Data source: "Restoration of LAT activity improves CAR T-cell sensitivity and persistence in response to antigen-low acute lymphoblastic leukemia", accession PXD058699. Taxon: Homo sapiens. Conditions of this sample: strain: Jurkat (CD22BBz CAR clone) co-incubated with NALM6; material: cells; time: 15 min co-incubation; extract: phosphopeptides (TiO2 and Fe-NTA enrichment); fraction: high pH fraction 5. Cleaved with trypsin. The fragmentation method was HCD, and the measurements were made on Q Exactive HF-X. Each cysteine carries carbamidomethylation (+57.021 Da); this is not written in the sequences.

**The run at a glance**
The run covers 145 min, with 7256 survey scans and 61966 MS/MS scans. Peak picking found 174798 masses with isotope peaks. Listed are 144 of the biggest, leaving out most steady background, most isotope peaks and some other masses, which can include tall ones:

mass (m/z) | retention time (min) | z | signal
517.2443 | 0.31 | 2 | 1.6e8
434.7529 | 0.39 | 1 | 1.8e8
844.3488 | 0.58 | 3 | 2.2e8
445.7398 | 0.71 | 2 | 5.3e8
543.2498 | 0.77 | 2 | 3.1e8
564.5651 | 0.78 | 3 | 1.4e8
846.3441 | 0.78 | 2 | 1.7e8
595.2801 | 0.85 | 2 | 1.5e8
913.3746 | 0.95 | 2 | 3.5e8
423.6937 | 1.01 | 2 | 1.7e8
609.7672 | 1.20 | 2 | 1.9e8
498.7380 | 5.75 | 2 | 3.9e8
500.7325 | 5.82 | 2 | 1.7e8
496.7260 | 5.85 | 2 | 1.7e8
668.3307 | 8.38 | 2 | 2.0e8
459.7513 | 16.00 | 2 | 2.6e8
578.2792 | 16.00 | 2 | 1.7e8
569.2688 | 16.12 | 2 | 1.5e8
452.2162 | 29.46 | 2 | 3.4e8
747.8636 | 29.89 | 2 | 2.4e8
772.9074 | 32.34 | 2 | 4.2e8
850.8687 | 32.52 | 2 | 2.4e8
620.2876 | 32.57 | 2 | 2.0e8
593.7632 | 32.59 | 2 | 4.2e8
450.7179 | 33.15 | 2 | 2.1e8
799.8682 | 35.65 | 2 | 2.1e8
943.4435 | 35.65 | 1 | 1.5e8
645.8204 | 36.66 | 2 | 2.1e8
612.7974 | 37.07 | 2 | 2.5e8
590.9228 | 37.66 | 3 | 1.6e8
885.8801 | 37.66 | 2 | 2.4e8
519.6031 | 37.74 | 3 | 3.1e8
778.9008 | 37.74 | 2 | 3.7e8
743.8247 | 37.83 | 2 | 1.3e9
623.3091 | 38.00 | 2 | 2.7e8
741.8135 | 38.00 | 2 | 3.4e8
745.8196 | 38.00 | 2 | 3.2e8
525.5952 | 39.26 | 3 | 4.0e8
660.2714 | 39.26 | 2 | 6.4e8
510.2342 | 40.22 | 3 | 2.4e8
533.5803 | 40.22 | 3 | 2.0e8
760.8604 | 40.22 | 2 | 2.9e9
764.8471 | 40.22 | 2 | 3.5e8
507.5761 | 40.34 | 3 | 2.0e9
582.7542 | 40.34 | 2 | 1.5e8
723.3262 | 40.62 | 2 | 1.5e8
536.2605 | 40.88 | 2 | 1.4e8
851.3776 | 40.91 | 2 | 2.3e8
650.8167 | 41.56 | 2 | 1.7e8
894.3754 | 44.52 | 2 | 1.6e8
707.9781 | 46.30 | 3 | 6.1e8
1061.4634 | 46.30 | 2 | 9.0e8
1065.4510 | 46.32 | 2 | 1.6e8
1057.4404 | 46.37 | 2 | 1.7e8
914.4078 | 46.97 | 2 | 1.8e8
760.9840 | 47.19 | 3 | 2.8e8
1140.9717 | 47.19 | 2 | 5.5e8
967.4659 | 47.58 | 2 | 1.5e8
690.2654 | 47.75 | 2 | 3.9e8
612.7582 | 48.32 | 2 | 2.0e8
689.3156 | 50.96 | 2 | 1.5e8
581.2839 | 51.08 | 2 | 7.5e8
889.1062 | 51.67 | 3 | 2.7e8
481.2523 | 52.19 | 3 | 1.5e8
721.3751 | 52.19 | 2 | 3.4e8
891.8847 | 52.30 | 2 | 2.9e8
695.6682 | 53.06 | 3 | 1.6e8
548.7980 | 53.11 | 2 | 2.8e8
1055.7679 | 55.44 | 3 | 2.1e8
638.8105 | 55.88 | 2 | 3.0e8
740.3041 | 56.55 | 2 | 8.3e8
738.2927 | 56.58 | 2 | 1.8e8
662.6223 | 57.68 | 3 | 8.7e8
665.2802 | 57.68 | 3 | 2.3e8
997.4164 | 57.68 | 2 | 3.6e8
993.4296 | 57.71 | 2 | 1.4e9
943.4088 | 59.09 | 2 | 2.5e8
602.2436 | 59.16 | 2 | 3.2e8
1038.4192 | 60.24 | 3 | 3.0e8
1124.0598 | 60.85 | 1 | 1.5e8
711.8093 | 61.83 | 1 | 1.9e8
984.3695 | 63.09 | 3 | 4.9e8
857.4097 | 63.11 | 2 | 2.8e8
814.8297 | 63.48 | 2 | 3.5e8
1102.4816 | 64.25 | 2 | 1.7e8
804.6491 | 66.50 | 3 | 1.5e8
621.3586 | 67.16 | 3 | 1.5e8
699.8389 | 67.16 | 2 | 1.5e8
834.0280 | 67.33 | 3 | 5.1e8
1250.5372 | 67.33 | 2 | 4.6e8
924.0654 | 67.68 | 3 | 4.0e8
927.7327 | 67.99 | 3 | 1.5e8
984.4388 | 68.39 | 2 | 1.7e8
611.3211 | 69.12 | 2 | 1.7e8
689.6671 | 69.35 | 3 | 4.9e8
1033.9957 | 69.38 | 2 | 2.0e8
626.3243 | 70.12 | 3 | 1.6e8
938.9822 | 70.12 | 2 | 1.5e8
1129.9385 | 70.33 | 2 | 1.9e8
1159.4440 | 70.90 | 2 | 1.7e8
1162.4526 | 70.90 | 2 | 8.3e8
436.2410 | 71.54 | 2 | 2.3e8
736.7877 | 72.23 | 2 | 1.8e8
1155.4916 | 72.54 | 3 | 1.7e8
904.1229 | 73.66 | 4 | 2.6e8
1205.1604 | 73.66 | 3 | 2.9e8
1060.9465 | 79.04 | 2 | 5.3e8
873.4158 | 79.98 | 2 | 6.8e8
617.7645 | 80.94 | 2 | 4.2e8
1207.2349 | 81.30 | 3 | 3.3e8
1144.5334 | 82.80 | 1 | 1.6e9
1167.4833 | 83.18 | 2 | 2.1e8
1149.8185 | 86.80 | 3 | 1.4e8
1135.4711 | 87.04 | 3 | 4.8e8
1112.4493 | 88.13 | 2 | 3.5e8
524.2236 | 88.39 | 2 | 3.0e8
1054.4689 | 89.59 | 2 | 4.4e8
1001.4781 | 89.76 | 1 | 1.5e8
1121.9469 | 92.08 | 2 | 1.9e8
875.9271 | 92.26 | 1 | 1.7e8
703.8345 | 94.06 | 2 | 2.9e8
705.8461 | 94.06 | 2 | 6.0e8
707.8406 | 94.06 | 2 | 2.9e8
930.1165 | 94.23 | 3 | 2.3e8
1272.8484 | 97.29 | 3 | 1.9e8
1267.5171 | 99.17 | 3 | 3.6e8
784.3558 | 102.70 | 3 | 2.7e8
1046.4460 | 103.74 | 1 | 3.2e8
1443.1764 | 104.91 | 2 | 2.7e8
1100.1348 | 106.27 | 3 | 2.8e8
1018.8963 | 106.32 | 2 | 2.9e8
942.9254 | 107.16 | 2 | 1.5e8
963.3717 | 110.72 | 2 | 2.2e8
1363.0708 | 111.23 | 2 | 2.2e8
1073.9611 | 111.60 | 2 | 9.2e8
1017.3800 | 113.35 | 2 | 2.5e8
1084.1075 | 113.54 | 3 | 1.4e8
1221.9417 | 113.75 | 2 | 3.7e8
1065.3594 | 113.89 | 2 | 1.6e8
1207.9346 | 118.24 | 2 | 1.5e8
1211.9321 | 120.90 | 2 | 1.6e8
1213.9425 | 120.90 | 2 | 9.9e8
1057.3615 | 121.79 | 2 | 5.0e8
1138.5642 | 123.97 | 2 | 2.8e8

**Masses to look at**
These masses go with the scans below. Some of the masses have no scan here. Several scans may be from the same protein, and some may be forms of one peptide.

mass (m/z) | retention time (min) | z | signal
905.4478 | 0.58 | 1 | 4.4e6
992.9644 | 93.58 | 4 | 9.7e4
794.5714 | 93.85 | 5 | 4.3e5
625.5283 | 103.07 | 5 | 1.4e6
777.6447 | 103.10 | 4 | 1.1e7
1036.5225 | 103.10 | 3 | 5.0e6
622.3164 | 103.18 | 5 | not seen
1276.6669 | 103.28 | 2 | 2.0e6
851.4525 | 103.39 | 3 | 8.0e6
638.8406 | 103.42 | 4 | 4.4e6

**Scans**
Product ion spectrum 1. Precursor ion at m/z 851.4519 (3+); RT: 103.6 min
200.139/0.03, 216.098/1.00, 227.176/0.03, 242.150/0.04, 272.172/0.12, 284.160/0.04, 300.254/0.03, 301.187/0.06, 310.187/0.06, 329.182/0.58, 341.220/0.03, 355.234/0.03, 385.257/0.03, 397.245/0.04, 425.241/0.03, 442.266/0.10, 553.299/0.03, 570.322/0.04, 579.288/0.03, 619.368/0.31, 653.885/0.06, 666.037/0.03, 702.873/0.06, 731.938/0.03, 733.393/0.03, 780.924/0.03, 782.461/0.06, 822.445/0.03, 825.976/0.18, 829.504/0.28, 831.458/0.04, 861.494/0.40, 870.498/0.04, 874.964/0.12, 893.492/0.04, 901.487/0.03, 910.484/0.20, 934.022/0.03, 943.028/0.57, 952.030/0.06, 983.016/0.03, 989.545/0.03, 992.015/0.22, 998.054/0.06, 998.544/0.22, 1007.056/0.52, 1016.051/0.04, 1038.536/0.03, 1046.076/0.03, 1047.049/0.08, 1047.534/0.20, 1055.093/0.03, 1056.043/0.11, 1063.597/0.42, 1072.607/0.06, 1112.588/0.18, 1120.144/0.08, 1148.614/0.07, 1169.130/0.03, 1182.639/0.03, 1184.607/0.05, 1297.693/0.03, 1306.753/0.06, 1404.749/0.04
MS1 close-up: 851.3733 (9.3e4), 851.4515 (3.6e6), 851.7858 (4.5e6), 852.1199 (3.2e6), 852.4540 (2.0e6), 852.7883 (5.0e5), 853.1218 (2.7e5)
Assignments: {"y2 +PR": 272.172, "y3 +I": 385.257, "y5 +PH": 619.368, "y5^2": 310.187, "y7 +PI": 829.504, "y12": 1404.749, "y12^2": 702.873, "y13^2 +R": 780.924, "y15^2 +ST": 874.964, "y16^2 +A": 910.484, "y17^2 +Y": 992.015, "y18^2 +Q": 1056.043, "y19^2 +L": 1112.588, "y20^2 +I": 1169.130, "b2 +TN": 216.098, "b3 +I": 329.182, "b4 +L": 442.266, "b5 +Q": 570.322, "b6 +Y": 733.393, "b10": 1148.614, "y12-98": 1306.753, "y12-98^2": 653.885, "y13-98^2": 731.938, "y14-98^2": 782.461, "y14-18^2": 822.445, "y15-98^2": 825.976, "y16-98^2": 861.494, "y16-18^2": 901.487, "y17-98^2": 943.028, "y17-18^2": 983.016, "y18-98^2": 1007.056, "y18-18^2": 1047.049, "y18-17^2": 1047.534, "y19-98^2": 1063.597, "y20-98^2": 1120.144, "b4-17": 425.241, "b5-17": 553.299, "a3": 301.187, "int. IL": 227.176, "int. LQ": 242.150, "int. NIL": 341.220, "int. ILQ": 355.234}
Candidate: TNILQYASTRPPTLS[+79.9663]PIPHIPR
Certainty: high
Next best: TNILQYASTRPPT[+79.9663]LSPIPHIPR (very low)
Protein: Retinoblastoma-associated protein (RB1, P06400)

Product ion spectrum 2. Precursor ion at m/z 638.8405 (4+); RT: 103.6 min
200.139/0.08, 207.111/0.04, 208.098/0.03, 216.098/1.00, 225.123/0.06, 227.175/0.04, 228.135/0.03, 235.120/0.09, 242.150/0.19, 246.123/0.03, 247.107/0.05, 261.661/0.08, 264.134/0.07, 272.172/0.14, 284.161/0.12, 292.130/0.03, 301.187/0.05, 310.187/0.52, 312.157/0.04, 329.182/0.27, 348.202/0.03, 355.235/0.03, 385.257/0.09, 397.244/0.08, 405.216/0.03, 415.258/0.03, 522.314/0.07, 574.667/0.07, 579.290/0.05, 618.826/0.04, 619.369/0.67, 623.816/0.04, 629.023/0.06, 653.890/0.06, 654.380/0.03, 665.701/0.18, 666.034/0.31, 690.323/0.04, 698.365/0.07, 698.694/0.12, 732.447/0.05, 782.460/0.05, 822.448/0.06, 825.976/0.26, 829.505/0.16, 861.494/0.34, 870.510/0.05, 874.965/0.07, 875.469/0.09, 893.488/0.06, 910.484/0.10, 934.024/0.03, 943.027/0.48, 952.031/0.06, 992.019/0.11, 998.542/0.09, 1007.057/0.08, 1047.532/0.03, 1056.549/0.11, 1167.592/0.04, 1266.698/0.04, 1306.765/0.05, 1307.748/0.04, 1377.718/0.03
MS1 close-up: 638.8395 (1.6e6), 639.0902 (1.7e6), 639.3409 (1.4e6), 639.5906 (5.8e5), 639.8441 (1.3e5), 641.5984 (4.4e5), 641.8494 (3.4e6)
The same neutral mass as scan 1, at another charge and at about the same time. Recurring here: that scan's y2, y3, y5, y5^2, y7, y15^2, y16^2 and y17^2.
Assignments: {"y2 +PR": 272.172, "y3 +I": 385.257, "y4 +H": 522.314, "y4^2": 261.661, "y5 +P": 619.369, "y5^2": 310.187, "y6 +I": 732.447, "y7 +P": 829.505, "y7^2": 415.258, "y15^2": 874.965, "y16^2 +A": 910.484, "y17^2 +Y": 992.019, "b2 +TN": 216.098, "b3 +I": 329.182, "y12-98": 1306.765, "y12-98^2": 653.890, "y14-98^2": 782.460, "y14-18^2": 822.448, "y15-98^2": 825.976, "y16-98^2": 861.494, "y17-98^2": 943.027, "y18-98^2": 1007.057, "y18-17^2": 1047.532, "b3-17": 312.157, "a3": 301.187, "int. NI-28": 200.139, "int. IL": 227.175, "int. NI": 228.135, "int. PH": 235.120, "int. LQ": 242.150, "int. QY-28": 264.134, "int. QY": 292.130, "int. IPH": 348.202, "int. ILQ": 355.235, "int. LQY": 405.216, "y15^2 isotope": 875.469}
Candidate: TNILQYASTRPPTLS[+79.9663]PIPHIPR
Certainty: high
Next best: TNILQYASTRPPT[+79.9663]LSPIPHIPR (very low)
Protein: Retinoblastoma-associated protein (RB1, P06400)

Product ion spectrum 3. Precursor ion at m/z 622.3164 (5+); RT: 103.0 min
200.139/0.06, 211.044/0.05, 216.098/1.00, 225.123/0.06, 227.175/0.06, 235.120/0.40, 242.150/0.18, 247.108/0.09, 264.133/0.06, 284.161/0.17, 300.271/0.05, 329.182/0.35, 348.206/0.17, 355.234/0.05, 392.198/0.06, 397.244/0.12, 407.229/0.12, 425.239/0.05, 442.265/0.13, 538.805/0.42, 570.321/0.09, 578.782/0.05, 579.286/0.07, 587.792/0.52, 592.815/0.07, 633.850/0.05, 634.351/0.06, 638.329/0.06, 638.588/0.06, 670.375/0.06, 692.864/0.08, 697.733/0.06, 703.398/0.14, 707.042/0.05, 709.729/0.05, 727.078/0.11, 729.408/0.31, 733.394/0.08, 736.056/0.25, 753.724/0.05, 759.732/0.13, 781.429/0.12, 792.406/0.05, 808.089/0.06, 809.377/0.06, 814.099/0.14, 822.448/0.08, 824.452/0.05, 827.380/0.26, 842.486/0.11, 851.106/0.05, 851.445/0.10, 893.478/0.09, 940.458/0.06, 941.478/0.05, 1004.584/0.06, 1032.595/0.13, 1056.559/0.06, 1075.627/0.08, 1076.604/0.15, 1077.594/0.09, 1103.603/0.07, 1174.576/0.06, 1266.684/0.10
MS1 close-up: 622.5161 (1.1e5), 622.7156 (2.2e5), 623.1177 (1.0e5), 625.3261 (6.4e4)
Against scan 1, this peptide measures about 555.21 Da heavier. The peaks in common include that scan's b2, b3, b4, b5 and b6. Moved by the same mass, divided by the ion's charge: scan 1's y2 to 827.380 (y6 here), y3 to 940.458 (y7 here), y5 to 1174.576 (y9 here), y5^2 to 587.792 (y9^2 here).
Assignments: {"y3 +PYK": 407.229, "y6 +PRS[+79.9663]": 827.380, "y7 +I": 940.458, "y9 +PH": 1174.576, "y9^2": 587.792, "y9^3": 392.198, "y11^2 +PI": 692.864, "b2 +TN": 216.098, "b3 +I": 329.182, "b4 +L": 442.265, "b5 +Q": 570.321, "b6 +Y": 733.394, "y6-98": 729.408, "y6-18": 809.377, "y7-98": 842.486, "y9-98": 1076.604, "y9-98^2": 538.805, "y9-18^2": 578.782, "y9-17^2": 579.286, "b4-17": 425.239, "int. IL": 227.175, "int. PH": 235.120, "int. LQ": 242.150, "int. IPH": 348.206, "int. ILQ": 355.234}
Candidate: TNILQYASTRPPTLS[+79.9663]PIPHIPRS[+79.9663]PYK
Certainty: moderate
Next best: TNILQYAS[+79.9663]TRPPTLSPIPHIPRS[+79.9663]PYK (very low); TNILQYASTRPPT[+79.9663]LSPIPHIPRS[+79.9663]PYK (very low)
Protein: Retinoblastoma-associated protein (RB1, P06400)

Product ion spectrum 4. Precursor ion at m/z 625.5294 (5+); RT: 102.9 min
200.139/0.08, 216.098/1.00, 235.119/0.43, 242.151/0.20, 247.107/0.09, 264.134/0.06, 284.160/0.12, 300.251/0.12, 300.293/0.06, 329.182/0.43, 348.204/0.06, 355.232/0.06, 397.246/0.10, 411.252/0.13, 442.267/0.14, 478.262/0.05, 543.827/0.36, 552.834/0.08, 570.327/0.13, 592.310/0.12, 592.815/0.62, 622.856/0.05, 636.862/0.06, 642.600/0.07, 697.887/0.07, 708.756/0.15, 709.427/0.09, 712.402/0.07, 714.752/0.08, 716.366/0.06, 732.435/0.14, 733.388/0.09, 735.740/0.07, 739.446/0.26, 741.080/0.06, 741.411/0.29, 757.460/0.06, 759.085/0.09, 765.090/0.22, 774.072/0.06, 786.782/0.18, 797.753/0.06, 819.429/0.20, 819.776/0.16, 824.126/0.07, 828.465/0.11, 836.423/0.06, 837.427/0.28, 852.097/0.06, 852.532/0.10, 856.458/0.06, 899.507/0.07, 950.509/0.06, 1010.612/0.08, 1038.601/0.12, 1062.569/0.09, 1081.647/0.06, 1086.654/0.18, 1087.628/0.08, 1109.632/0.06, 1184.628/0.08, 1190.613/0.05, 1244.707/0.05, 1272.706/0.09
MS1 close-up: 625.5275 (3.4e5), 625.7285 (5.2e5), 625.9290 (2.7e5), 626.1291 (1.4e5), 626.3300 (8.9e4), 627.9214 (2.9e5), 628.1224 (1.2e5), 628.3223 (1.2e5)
Assignments: {"y3 +PYK[+4.0251]": 411.252, "y6 +PR[+6.0201]S[+79.9663]": 837.427, "y7 +I": 950.509, "y9 +PH": 1184.628, "y9^2": 592.815, "y11^2 +PI": 697.887, "y19^3": 774.072, "y20^3 +A": 797.753, "y21^3 +Y": 852.097, "b2 +TN": 216.098, "b3 +I": 329.182, "b4 +L": 442.267, "b5 +Q": 570.327, "b6 +Y": 733.388, "y6-98": 739.446, "y7-98": 852.532, "y9-98": 1086.654, "y9-98^2": 543.827, "b6-17": 716.366, "int. PH": 235.119, "int. LQ": 242.151, "int. IPH": 348.204, "int. ILQ": 355.232}
Candidate: TNILQYASTR[+6.0201]PPTLS[+79.9663]PIPHIPR[+6.0201]S[+79.9663]PYK[+4.0251]
Certainty: very low
Next best: TNILQYAS[+79.9663]TR[+6.0201]PPTLSPIPHIPR[+6.0201]S[+79.9663]PYK[+4.0251] (very low); TNILQYASTR[+6.0201]PPT[+79.9663]LSPIPHIPR[+6.0201]S[+79.9663]PYK[+4.0251] (very low); TNILQYAST[+79.9663]R[+6.0201]PPTLSPIPHIPR[+6.0201]S[+79.9663]PYK[+4.0251] (very low)
Protein: Retinoblastoma-associated protein (RB1, P06400)

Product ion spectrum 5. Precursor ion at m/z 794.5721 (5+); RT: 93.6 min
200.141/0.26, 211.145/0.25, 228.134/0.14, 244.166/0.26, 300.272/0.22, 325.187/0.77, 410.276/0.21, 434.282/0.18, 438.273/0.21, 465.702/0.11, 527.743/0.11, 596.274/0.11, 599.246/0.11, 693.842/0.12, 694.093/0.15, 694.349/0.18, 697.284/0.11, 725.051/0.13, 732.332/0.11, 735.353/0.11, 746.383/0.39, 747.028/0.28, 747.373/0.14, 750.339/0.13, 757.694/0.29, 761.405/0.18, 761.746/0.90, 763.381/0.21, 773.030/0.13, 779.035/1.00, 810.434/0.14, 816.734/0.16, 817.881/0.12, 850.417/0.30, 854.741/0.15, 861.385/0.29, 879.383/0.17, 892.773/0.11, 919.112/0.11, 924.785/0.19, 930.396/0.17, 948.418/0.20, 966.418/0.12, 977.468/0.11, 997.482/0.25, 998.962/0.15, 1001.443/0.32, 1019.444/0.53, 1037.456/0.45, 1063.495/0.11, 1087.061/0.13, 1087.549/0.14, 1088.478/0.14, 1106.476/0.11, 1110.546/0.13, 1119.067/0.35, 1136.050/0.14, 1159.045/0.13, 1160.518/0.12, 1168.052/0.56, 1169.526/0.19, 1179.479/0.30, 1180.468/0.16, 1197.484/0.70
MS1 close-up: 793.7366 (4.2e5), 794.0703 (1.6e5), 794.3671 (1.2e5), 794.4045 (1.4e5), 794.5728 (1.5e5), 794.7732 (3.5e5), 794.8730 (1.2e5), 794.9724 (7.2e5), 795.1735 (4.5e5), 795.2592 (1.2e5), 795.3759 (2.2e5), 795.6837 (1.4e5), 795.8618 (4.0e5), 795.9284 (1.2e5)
Assignments: {"y2 +PK": 244.166, "y6": 763.381, "y7 +S": 850.417, "y17^2": 998.962, "y20^2 +PLQ": 1168.052, "y20^3": 779.035, "y21^3 +L": 816.734, "y22^3 +N": 854.741, "y24^3 +PL": 924.785, "b7": 750.339, "b8 +E": 879.383, "b9 +S": 966.418, "b10 +A": 1037.456, "b11 +C": 1197.484, "b11^2": 599.246, "b15^2": 817.881, "b26^3": 948.418, "y20-98^2": 1119.067, "y20-64^2": 1136.050, "y20-18^2": 1159.045, "b7-18": 732.332, "b8-18": 861.385, "b10-18": 1019.444, "b11-18": 1179.479, "int. LN-28": 200.141, "int. PL": 211.145, "int. LN": 228.134, "int. PLN": 325.187, "int. PLNL": 438.273}
Candidate: EGPTDHLESACPLNLPLQNNHTAADM[+15.9949]YLSPVRS[+79.9663]PK
Certainty: moderate
Next best: EGPTDHLESACPLNLPLQNNHTAADM[+15.9949]YLS[+79.9663]PVRSPK (very low)
Protein: Retinoblastoma-associated protein (RB1, P06400)

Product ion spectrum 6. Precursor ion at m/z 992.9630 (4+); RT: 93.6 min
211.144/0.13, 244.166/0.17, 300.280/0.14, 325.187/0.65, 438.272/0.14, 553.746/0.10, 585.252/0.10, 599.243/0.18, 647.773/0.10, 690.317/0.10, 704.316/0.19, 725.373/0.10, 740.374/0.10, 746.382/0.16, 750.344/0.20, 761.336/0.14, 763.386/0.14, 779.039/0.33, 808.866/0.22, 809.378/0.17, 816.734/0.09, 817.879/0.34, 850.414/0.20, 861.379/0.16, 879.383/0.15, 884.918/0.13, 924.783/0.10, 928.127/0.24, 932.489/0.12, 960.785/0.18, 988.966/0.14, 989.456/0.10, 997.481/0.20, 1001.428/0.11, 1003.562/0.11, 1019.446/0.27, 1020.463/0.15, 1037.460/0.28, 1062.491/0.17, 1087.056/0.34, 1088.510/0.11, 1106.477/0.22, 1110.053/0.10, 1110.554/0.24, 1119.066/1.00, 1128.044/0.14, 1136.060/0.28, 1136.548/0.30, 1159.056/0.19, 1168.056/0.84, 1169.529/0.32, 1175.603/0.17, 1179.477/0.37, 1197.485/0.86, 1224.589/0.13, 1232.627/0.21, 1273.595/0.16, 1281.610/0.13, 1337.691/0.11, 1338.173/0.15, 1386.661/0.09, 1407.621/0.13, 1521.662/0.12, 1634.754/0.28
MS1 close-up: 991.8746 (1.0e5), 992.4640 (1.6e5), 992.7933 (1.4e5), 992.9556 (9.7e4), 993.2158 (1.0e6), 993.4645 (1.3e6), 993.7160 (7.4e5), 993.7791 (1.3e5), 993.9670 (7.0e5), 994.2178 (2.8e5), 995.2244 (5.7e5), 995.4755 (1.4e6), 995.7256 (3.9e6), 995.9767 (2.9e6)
Assignments: {"y2 +PK": 244.166, "y6": 763.386, "y7 +S": 850.414, "y10 +M[+15.9949]YL": 1273.595, "y15^2": 884.918, "y20^2": 1168.056, "y20^3": 779.039, "y21^2 +L": 1224.589, "y21^3": 816.734, "y22^2 +N": 1281.610, "y23^2 +L": 1338.173, "y24^2 +P": 1386.661, "y24^3": 924.783, "b7": 750.344, "b8 +E": 879.383, "b10 +SA": 1037.460, "b11 +C": 1197.485, "b11^2": 599.243, "b12^2 +P": 647.773, "b13 +L": 1407.621, "b13^2": 704.316, "b14 +N": 1521.662, "b14^2": 761.336, "b15 +L": 1634.754, "b15^2": 817.879, "b21^2": 1169.529, "y20-98^2": 1119.066, "y20-18^2": 1159.056, "y22-98^2": 1232.627, "y24-98^2": 1337.691, "b8-18": 861.379, "b10-18": 1019.446, "b11-18": 1179.477, "b15-18^2": 808.866, "b15-17^2": 809.378, "int. PL": 211.144, "int. PLN": 325.187, "int. PLNL": 438.272}
Candidate: EGPTDHLESACPLNLPLQNNHTAADM[+15.9949]YLSPVRS[+79.9663]PK
Certainty: high
Protein: Retinoblastoma-associated protein (RB1, P06400)

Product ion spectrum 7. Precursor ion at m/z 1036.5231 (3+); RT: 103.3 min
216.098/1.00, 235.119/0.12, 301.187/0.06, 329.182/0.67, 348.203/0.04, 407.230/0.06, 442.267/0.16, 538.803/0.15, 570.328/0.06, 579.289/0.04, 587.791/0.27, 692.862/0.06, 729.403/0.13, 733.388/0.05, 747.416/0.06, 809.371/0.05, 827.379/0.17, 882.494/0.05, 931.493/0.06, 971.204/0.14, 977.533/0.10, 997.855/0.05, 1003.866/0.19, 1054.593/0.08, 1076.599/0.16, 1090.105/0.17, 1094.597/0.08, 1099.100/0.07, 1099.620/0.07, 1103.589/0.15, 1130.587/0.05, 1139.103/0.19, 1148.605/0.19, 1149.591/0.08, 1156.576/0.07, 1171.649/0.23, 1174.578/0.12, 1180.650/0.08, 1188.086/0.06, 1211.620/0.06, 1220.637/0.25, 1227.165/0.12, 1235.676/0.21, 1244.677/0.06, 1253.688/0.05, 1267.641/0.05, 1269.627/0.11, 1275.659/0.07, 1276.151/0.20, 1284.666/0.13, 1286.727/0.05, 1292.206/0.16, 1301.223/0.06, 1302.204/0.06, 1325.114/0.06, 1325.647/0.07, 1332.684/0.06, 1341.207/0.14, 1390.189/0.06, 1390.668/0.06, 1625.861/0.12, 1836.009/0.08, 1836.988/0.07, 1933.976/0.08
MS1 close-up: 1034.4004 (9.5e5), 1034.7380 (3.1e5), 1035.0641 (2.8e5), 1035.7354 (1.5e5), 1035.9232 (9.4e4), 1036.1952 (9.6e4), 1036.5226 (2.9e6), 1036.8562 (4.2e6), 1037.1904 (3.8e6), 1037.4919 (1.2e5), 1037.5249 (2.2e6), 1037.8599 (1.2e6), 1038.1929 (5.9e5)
Against scan 1, the neutral mass is about 555.21 Da heavier. Recurring here: scan 1's b2, b3, b4, b5, b6 and b10. Shifted by that mass, divided by the ion's charge: that scan's y2 to 827.379 (y6 here), y5 to 1174.578 (y9 here), y5^2 to 587.791 (y9^2 here), y16^2 to 1188.086 (y20^2 here), y17^2 to 1269.627 (y21^2 here).
Assignments: {"y3 +PYK": 407.230, "y6 +PRS[+79.9663]": 827.379, "y9 +PHI": 1174.578, "y9^2": 587.791, "y11^2 +PI": 692.862, "y20^2": 1188.086, "y21^2 +Y": 1269.627, "y23^2 +LQ": 1390.189, "b2 +TN": 216.098, "b3 +I": 329.182, "b4 +L": 442.267, "b5 +Q": 570.328, "b6 +Y": 733.388, "b10": 1148.605, "b17": 1933.976, "y6-98": 729.403, "y6-18": 809.371, "y9-98": 1076.599, "y9-18": 1156.576, "y9-98^2": 538.803, "y11-98": 1286.727, "y16-98^2": 931.493, "y19-98^2": 1103.589, "y20-98^2": 1139.103, "y21-98^2": 1220.637, "y22-98^2": 1284.666, "y23-98^2": 1341.207, "b10-18": 1130.587, "b15-98": 1625.861, "b17-98": 1836.009, "a3": 301.187, "prec-98^3": 1003.866, "int. PH": 235.119, "int. IPH": 348.203}
Candidate: TNILQYASTRPPTLS[+79.9663]PIPHIPRS[+79.9663]PYK
Certainty: high
Next best: TNILQYASTRPPT[+79.9663]LSPIPHIPRS[+79.9663]PYK (very low)
Protein: Retinoblastoma-associated protein (RB1, P06400)

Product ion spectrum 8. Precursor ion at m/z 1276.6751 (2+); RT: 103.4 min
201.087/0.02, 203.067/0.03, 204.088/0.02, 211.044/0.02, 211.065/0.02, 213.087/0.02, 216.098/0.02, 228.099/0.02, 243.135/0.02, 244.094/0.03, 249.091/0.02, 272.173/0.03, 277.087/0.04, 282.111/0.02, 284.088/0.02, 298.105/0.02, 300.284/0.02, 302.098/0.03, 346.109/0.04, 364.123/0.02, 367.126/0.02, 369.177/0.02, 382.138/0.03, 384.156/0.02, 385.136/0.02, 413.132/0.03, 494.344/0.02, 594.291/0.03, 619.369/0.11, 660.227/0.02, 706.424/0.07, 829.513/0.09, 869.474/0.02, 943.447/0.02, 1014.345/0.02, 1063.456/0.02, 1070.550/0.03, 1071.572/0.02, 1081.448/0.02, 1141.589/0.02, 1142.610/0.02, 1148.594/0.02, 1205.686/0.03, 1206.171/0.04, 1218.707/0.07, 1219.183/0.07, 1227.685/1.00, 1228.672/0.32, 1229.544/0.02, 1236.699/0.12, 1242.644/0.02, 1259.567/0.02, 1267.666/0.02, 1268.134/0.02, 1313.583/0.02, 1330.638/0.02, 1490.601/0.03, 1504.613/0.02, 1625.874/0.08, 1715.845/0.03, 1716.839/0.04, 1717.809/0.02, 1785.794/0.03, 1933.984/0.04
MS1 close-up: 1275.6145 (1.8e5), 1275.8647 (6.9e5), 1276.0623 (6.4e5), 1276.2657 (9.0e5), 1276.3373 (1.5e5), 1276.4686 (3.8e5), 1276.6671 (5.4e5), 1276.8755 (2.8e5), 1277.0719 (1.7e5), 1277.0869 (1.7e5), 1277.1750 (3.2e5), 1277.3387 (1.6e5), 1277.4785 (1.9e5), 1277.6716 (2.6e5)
The same neutral mass as scan 1, at another charge and at about the same time. The peaks in common include that scan's b2, b10, y2, y5 and y7.
Assignments: {"y2 +PR": 272.173, "y5 +PHI": 619.369, "y7 +PI": 829.513, "b2 +TN": 216.098, "b10": 1148.594, "b17": 1933.984, "b15-98": 1625.874, "prec-98^2": 1227.685, "prec-18^2": 1267.666, "int. TLS[+79.9663]": 382.138}
Candidate: TNILQYASTRPPTLS[+79.9663]PIPHIPR
Certainty: low
Protein: Retinoblastoma-associated protein (RB1, P06400), if the peptide is right

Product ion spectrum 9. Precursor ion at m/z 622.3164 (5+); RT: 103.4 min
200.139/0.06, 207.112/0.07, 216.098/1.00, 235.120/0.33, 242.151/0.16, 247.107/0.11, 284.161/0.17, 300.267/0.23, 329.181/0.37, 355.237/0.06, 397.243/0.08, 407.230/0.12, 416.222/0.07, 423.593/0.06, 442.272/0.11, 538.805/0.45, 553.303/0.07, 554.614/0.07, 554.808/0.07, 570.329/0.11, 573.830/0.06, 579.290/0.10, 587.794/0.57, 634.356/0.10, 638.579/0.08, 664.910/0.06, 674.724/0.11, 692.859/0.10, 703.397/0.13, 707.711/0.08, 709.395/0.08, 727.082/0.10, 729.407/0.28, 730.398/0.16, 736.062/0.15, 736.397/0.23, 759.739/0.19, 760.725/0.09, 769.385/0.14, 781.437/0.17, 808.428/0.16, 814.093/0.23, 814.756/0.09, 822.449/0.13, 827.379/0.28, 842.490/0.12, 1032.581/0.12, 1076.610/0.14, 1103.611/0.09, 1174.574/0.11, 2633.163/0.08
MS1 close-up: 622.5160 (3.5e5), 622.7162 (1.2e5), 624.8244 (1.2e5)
The same neutral mass as scan 7, in a different charge state and at about the same time. Recurring here: scan 7's b3, b4, b5, y3, y6, y9, y9^2 and y11^2.
Assignments: {"y3 +PYK": 407.230, "y6 +PRS[+79.9663]": 827.379, "y9 +PHI": 1174.574, "y9^2": 587.794, "y11^2 +PI": 692.859, "b2 +TN": 216.098, "b3 +I": 329.181, "b4 +L": 442.272, "b5 +Q": 570.329, "y6-98": 729.407, "y7-98": 842.490, "y9-98": 1076.610, "y9-98^2": 538.805, "b5-17": 553.303, "int. PH": 235.120, "int. LQ": 242.151, "int. ILQ": 355.237, "int. ASTR": 416.222}
Candidate: TNILQYASTRPPTLS[+79.9663]PIPHIPRS[+79.9663]PYK
Certainty: low
Next best: TNILQYAS[+79.9663]TRPPTLSPIPHIPRS[+79.9663]PYK (very low); TNILQYASTRPPT[+79.9663]LSPIPHIPRS[+79.9663]PYK (very low); TNILQYAST[+79.9663]RPPTLSPIPHIPRS[+79.9663]PYK (very low)
Protein: Retinoblastoma-associated protein (RB1, P06400)

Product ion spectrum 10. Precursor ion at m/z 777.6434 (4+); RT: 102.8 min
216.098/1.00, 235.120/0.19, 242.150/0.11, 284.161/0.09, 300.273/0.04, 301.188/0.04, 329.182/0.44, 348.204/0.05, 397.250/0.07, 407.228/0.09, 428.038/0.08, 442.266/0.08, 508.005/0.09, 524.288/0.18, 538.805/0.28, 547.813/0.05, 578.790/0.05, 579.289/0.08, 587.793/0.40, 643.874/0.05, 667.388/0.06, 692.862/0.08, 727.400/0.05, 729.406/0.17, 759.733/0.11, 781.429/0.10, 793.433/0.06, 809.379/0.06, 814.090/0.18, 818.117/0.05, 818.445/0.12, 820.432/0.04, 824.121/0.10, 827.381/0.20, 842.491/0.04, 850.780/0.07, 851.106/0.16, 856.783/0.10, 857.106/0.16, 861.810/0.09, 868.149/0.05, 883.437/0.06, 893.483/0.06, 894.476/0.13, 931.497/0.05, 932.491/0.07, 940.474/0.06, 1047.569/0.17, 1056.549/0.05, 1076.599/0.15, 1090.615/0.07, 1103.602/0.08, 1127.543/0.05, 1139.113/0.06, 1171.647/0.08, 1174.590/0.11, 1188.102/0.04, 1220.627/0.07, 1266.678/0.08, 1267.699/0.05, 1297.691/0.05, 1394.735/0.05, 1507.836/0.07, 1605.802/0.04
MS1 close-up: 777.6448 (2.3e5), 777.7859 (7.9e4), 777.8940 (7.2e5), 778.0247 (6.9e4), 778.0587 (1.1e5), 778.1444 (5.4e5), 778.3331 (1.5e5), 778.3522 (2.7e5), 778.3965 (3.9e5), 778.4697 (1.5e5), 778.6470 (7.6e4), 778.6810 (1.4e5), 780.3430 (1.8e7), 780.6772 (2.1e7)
Same neutral mass as scan 7, at another charge and at about the same time. Shared peaks include that scan's b3, b4, y3, y6, y9, y9^2, y11^2 and y20^2.
Assignments: {"y3 +PYK": 407.228, "y6 +PRS[+79.9663]": 827.381, "y7 +I": 940.474, "y9 +PH": 1174.590, "y9^2": 587.793, "y11^2 +PI": 692.862, "y14^2 +TLS[+79.9663]": 883.437, "y20^2": 1188.102, "b2 +TN": 216.098, "b3 +I": 329.182, "b4 +L": 442.266, "y6-98": 729.406, "y6-18": 809.379, "y7-98": 842.491, "y9-98": 1076.599, "y9-98^2": 538.805, "y9-18^2": 578.790, "y9-17^2": 579.289, "y11-98^2": 643.874, "y16-98^2": 931.497, "y20-98^2": 1139.113, "y21-98^2": 1220.627, "a3": 301.188, "int. PH": 235.120, "int. LQ": 242.150, "int. IPH": 348.204}
Candidate: TNILQYASTRPPTLS[+79.9663]PIPHIPRS[+79.9663]PYK
Certainty: moderate
Next best: TNILQYASTRPPT[+79.9663]LSPIPHIPRS[+79.9663]PYK (very low)
Protein: Retinoblastoma-associated protein (RB1, P06400)

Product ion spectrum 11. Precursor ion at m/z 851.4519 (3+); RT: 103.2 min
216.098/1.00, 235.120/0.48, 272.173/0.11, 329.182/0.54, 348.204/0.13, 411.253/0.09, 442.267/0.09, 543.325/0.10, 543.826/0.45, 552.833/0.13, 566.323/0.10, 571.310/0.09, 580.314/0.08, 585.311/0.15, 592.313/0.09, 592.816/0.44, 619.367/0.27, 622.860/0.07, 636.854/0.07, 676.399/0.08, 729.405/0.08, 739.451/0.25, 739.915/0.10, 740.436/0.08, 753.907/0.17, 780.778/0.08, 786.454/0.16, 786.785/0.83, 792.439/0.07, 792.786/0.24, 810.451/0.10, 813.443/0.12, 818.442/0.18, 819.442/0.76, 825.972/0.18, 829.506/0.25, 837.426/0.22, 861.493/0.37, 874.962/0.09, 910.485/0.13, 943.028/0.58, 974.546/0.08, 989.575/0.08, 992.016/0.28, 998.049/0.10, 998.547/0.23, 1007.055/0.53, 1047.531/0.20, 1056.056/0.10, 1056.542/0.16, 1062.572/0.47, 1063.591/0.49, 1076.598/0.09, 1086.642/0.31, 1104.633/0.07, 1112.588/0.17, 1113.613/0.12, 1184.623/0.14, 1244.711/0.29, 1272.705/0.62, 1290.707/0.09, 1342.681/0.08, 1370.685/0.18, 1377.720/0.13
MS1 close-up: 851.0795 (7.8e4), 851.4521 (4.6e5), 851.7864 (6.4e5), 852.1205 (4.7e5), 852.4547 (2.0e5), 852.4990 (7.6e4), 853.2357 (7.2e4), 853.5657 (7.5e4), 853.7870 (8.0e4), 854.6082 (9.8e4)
The same precursor as scan 1 and at about the same time. The peaks in common include scan 1's y2, y5, y7, y15^2, y16^2, y17^2, y18^2 and y19^2.
Assignments: {"y2 +PR": 272.173, "y5 +PHI": 619.367, "y7 +PI": 829.506, "y15^2": 874.962, "y16^2 +A": 910.485, "y17^2 +Y": 992.016, "y18^2 +Q": 1056.056, "y19^2 +L": 1112.588, "b2 +TN": 216.098, "b3 +I": 329.182, "b4 +L": 442.267, "y15-98^2": 825.972, "y16-98^2": 861.493, "y17-98^2": 943.028, "y18-98^2": 1007.055, "y18-17^2": 1047.531, "y19-98^2": 1063.591, "b15-98^2": 813.443, "int. IPH": 348.204}
Candidate: TNILQYASTRPPTLS[+79.9663]PIPHIPR
Certainty: moderate
Next best: TNILQYASTRPPT[+79.9663]LSPIPHIPR (very low)
Protein: Retinoblastoma-associated protein (RB1, P06400)

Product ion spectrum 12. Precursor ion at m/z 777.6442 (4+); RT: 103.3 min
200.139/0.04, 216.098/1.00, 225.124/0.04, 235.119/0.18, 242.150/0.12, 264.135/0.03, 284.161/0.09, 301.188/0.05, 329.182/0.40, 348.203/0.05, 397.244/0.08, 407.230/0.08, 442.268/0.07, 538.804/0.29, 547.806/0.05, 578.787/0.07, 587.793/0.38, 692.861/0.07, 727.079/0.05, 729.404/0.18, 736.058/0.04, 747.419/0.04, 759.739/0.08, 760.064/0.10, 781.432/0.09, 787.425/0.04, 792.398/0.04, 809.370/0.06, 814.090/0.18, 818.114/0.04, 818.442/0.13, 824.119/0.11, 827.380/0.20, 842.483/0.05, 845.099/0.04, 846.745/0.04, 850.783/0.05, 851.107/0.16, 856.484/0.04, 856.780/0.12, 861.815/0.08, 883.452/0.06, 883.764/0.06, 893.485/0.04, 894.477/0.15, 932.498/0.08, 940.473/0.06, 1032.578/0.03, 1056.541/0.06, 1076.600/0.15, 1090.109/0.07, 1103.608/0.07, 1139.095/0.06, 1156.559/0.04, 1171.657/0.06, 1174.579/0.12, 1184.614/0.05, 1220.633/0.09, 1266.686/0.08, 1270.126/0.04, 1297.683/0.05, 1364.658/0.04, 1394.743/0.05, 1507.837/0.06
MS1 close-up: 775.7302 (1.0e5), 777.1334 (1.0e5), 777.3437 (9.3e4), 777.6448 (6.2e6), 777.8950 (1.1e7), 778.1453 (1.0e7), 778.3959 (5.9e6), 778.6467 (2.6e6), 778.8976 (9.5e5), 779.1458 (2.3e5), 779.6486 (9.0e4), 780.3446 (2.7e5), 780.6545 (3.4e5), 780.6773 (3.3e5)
The same neutral mass as scan 7, at another charge and at about the same time. Recurring here: scan 7's b2, b3, b4, y3, y6, y9, y9^2 and y11^2.
Assignments: {"y3 +PYK": 407.230, "y6 +PRS[+79.9663]": 827.380, "y7 +I": 940.473, "y9 +PH": 1174.579, "y9^2": 587.793, "y11^2 +PI": 692.861, "y20^3": 792.398, "y21^3 +Y": 846.745, "b2 +TN": 216.098, "b3 +I": 329.182, "b4 +L": 442.268, "y6-98": 729.404, "y6-18": 809.370, "y7-98": 842.483, "y9-98": 1076.600, "y9-18": 1156.559, "y9-98^2": 538.804, "y9-18^2": 578.787, "y20-98^2": 1139.095, "y21-98^2": 1220.633, "a3": 301.188, "int. PH": 235.119, "int. LQ": 242.150, "int. IPH": 348.203}
Candidate: TNILQYASTRPPTLS[+79.9663]PIPHIPRS[+79.9663]PYK
Certainty: low
Next best: TNILQYAS[+79.9663]TRPPTLSPIPHIPRS[+79.9663]PYK (very low); TNILQYASTRPPT[+79.9663]LSPIPHIPRS[+79.9663]PYK (very low); TNILQYAST[+79.9663]RPPTLSPIPHIPRS[+79.9663]PYK (very low)
Protein: Retinoblastoma-associated protein (RB1, P06400)

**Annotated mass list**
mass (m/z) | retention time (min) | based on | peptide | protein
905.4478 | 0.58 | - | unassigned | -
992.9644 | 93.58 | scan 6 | EGPTDHLESACPLNLPLQNNHTAADM[+15.9949]YLSPVRS[+79.9663]PK | RB1
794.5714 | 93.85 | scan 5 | EGPTDHLESACPLNLPLQNNHTAADM[+15.9949]YLSPVRS[+79.9663]PK (site uncertain) | RB1
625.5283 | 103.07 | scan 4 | TNILQYASTR[+6.0201]PPTLS[+79.9663]PIPHIPR[+6.0201]S[+79.9663]PYK[+4.0251] (site uncertain) | RB1
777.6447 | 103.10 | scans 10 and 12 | TNILQYASTRPPTLS[+79.9663]PIPHIPRS[+79.9663]PYK (site uncertain) | RB1
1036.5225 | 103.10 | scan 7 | TNILQYASTRPPTLS[+79.9663]PIPHIPRS[+79.9663]PYK (site uncertain) | RB1
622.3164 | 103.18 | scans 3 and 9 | TNILQYASTRPPTLS[+79.9663]PIPHIPRS[+79.9663]PYK (site uncertain) | RB1
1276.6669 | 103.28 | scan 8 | TNILQYASTRPPTLS[+79.9663]PIPHIPR (uncertain) | RB1, if the peptide is right
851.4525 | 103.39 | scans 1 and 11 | TNILQYASTRPPTLS[+79.9663]PIPHIPR (site uncertain) | RB1
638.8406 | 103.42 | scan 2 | TNILQYASTRPPTLS[+79.9663]PIPHIPR (site uncertain) | RB1

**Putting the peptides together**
- Scans 1, 2, 3, 4, 5, 6, 7, 9, 10, 11 and 12: 3 peptides of Retinoblastoma-associated protein (RB1, P06400). These scans cover residues 580-614 and 766-791 of its 928 residues. Scan 8 may belong here too.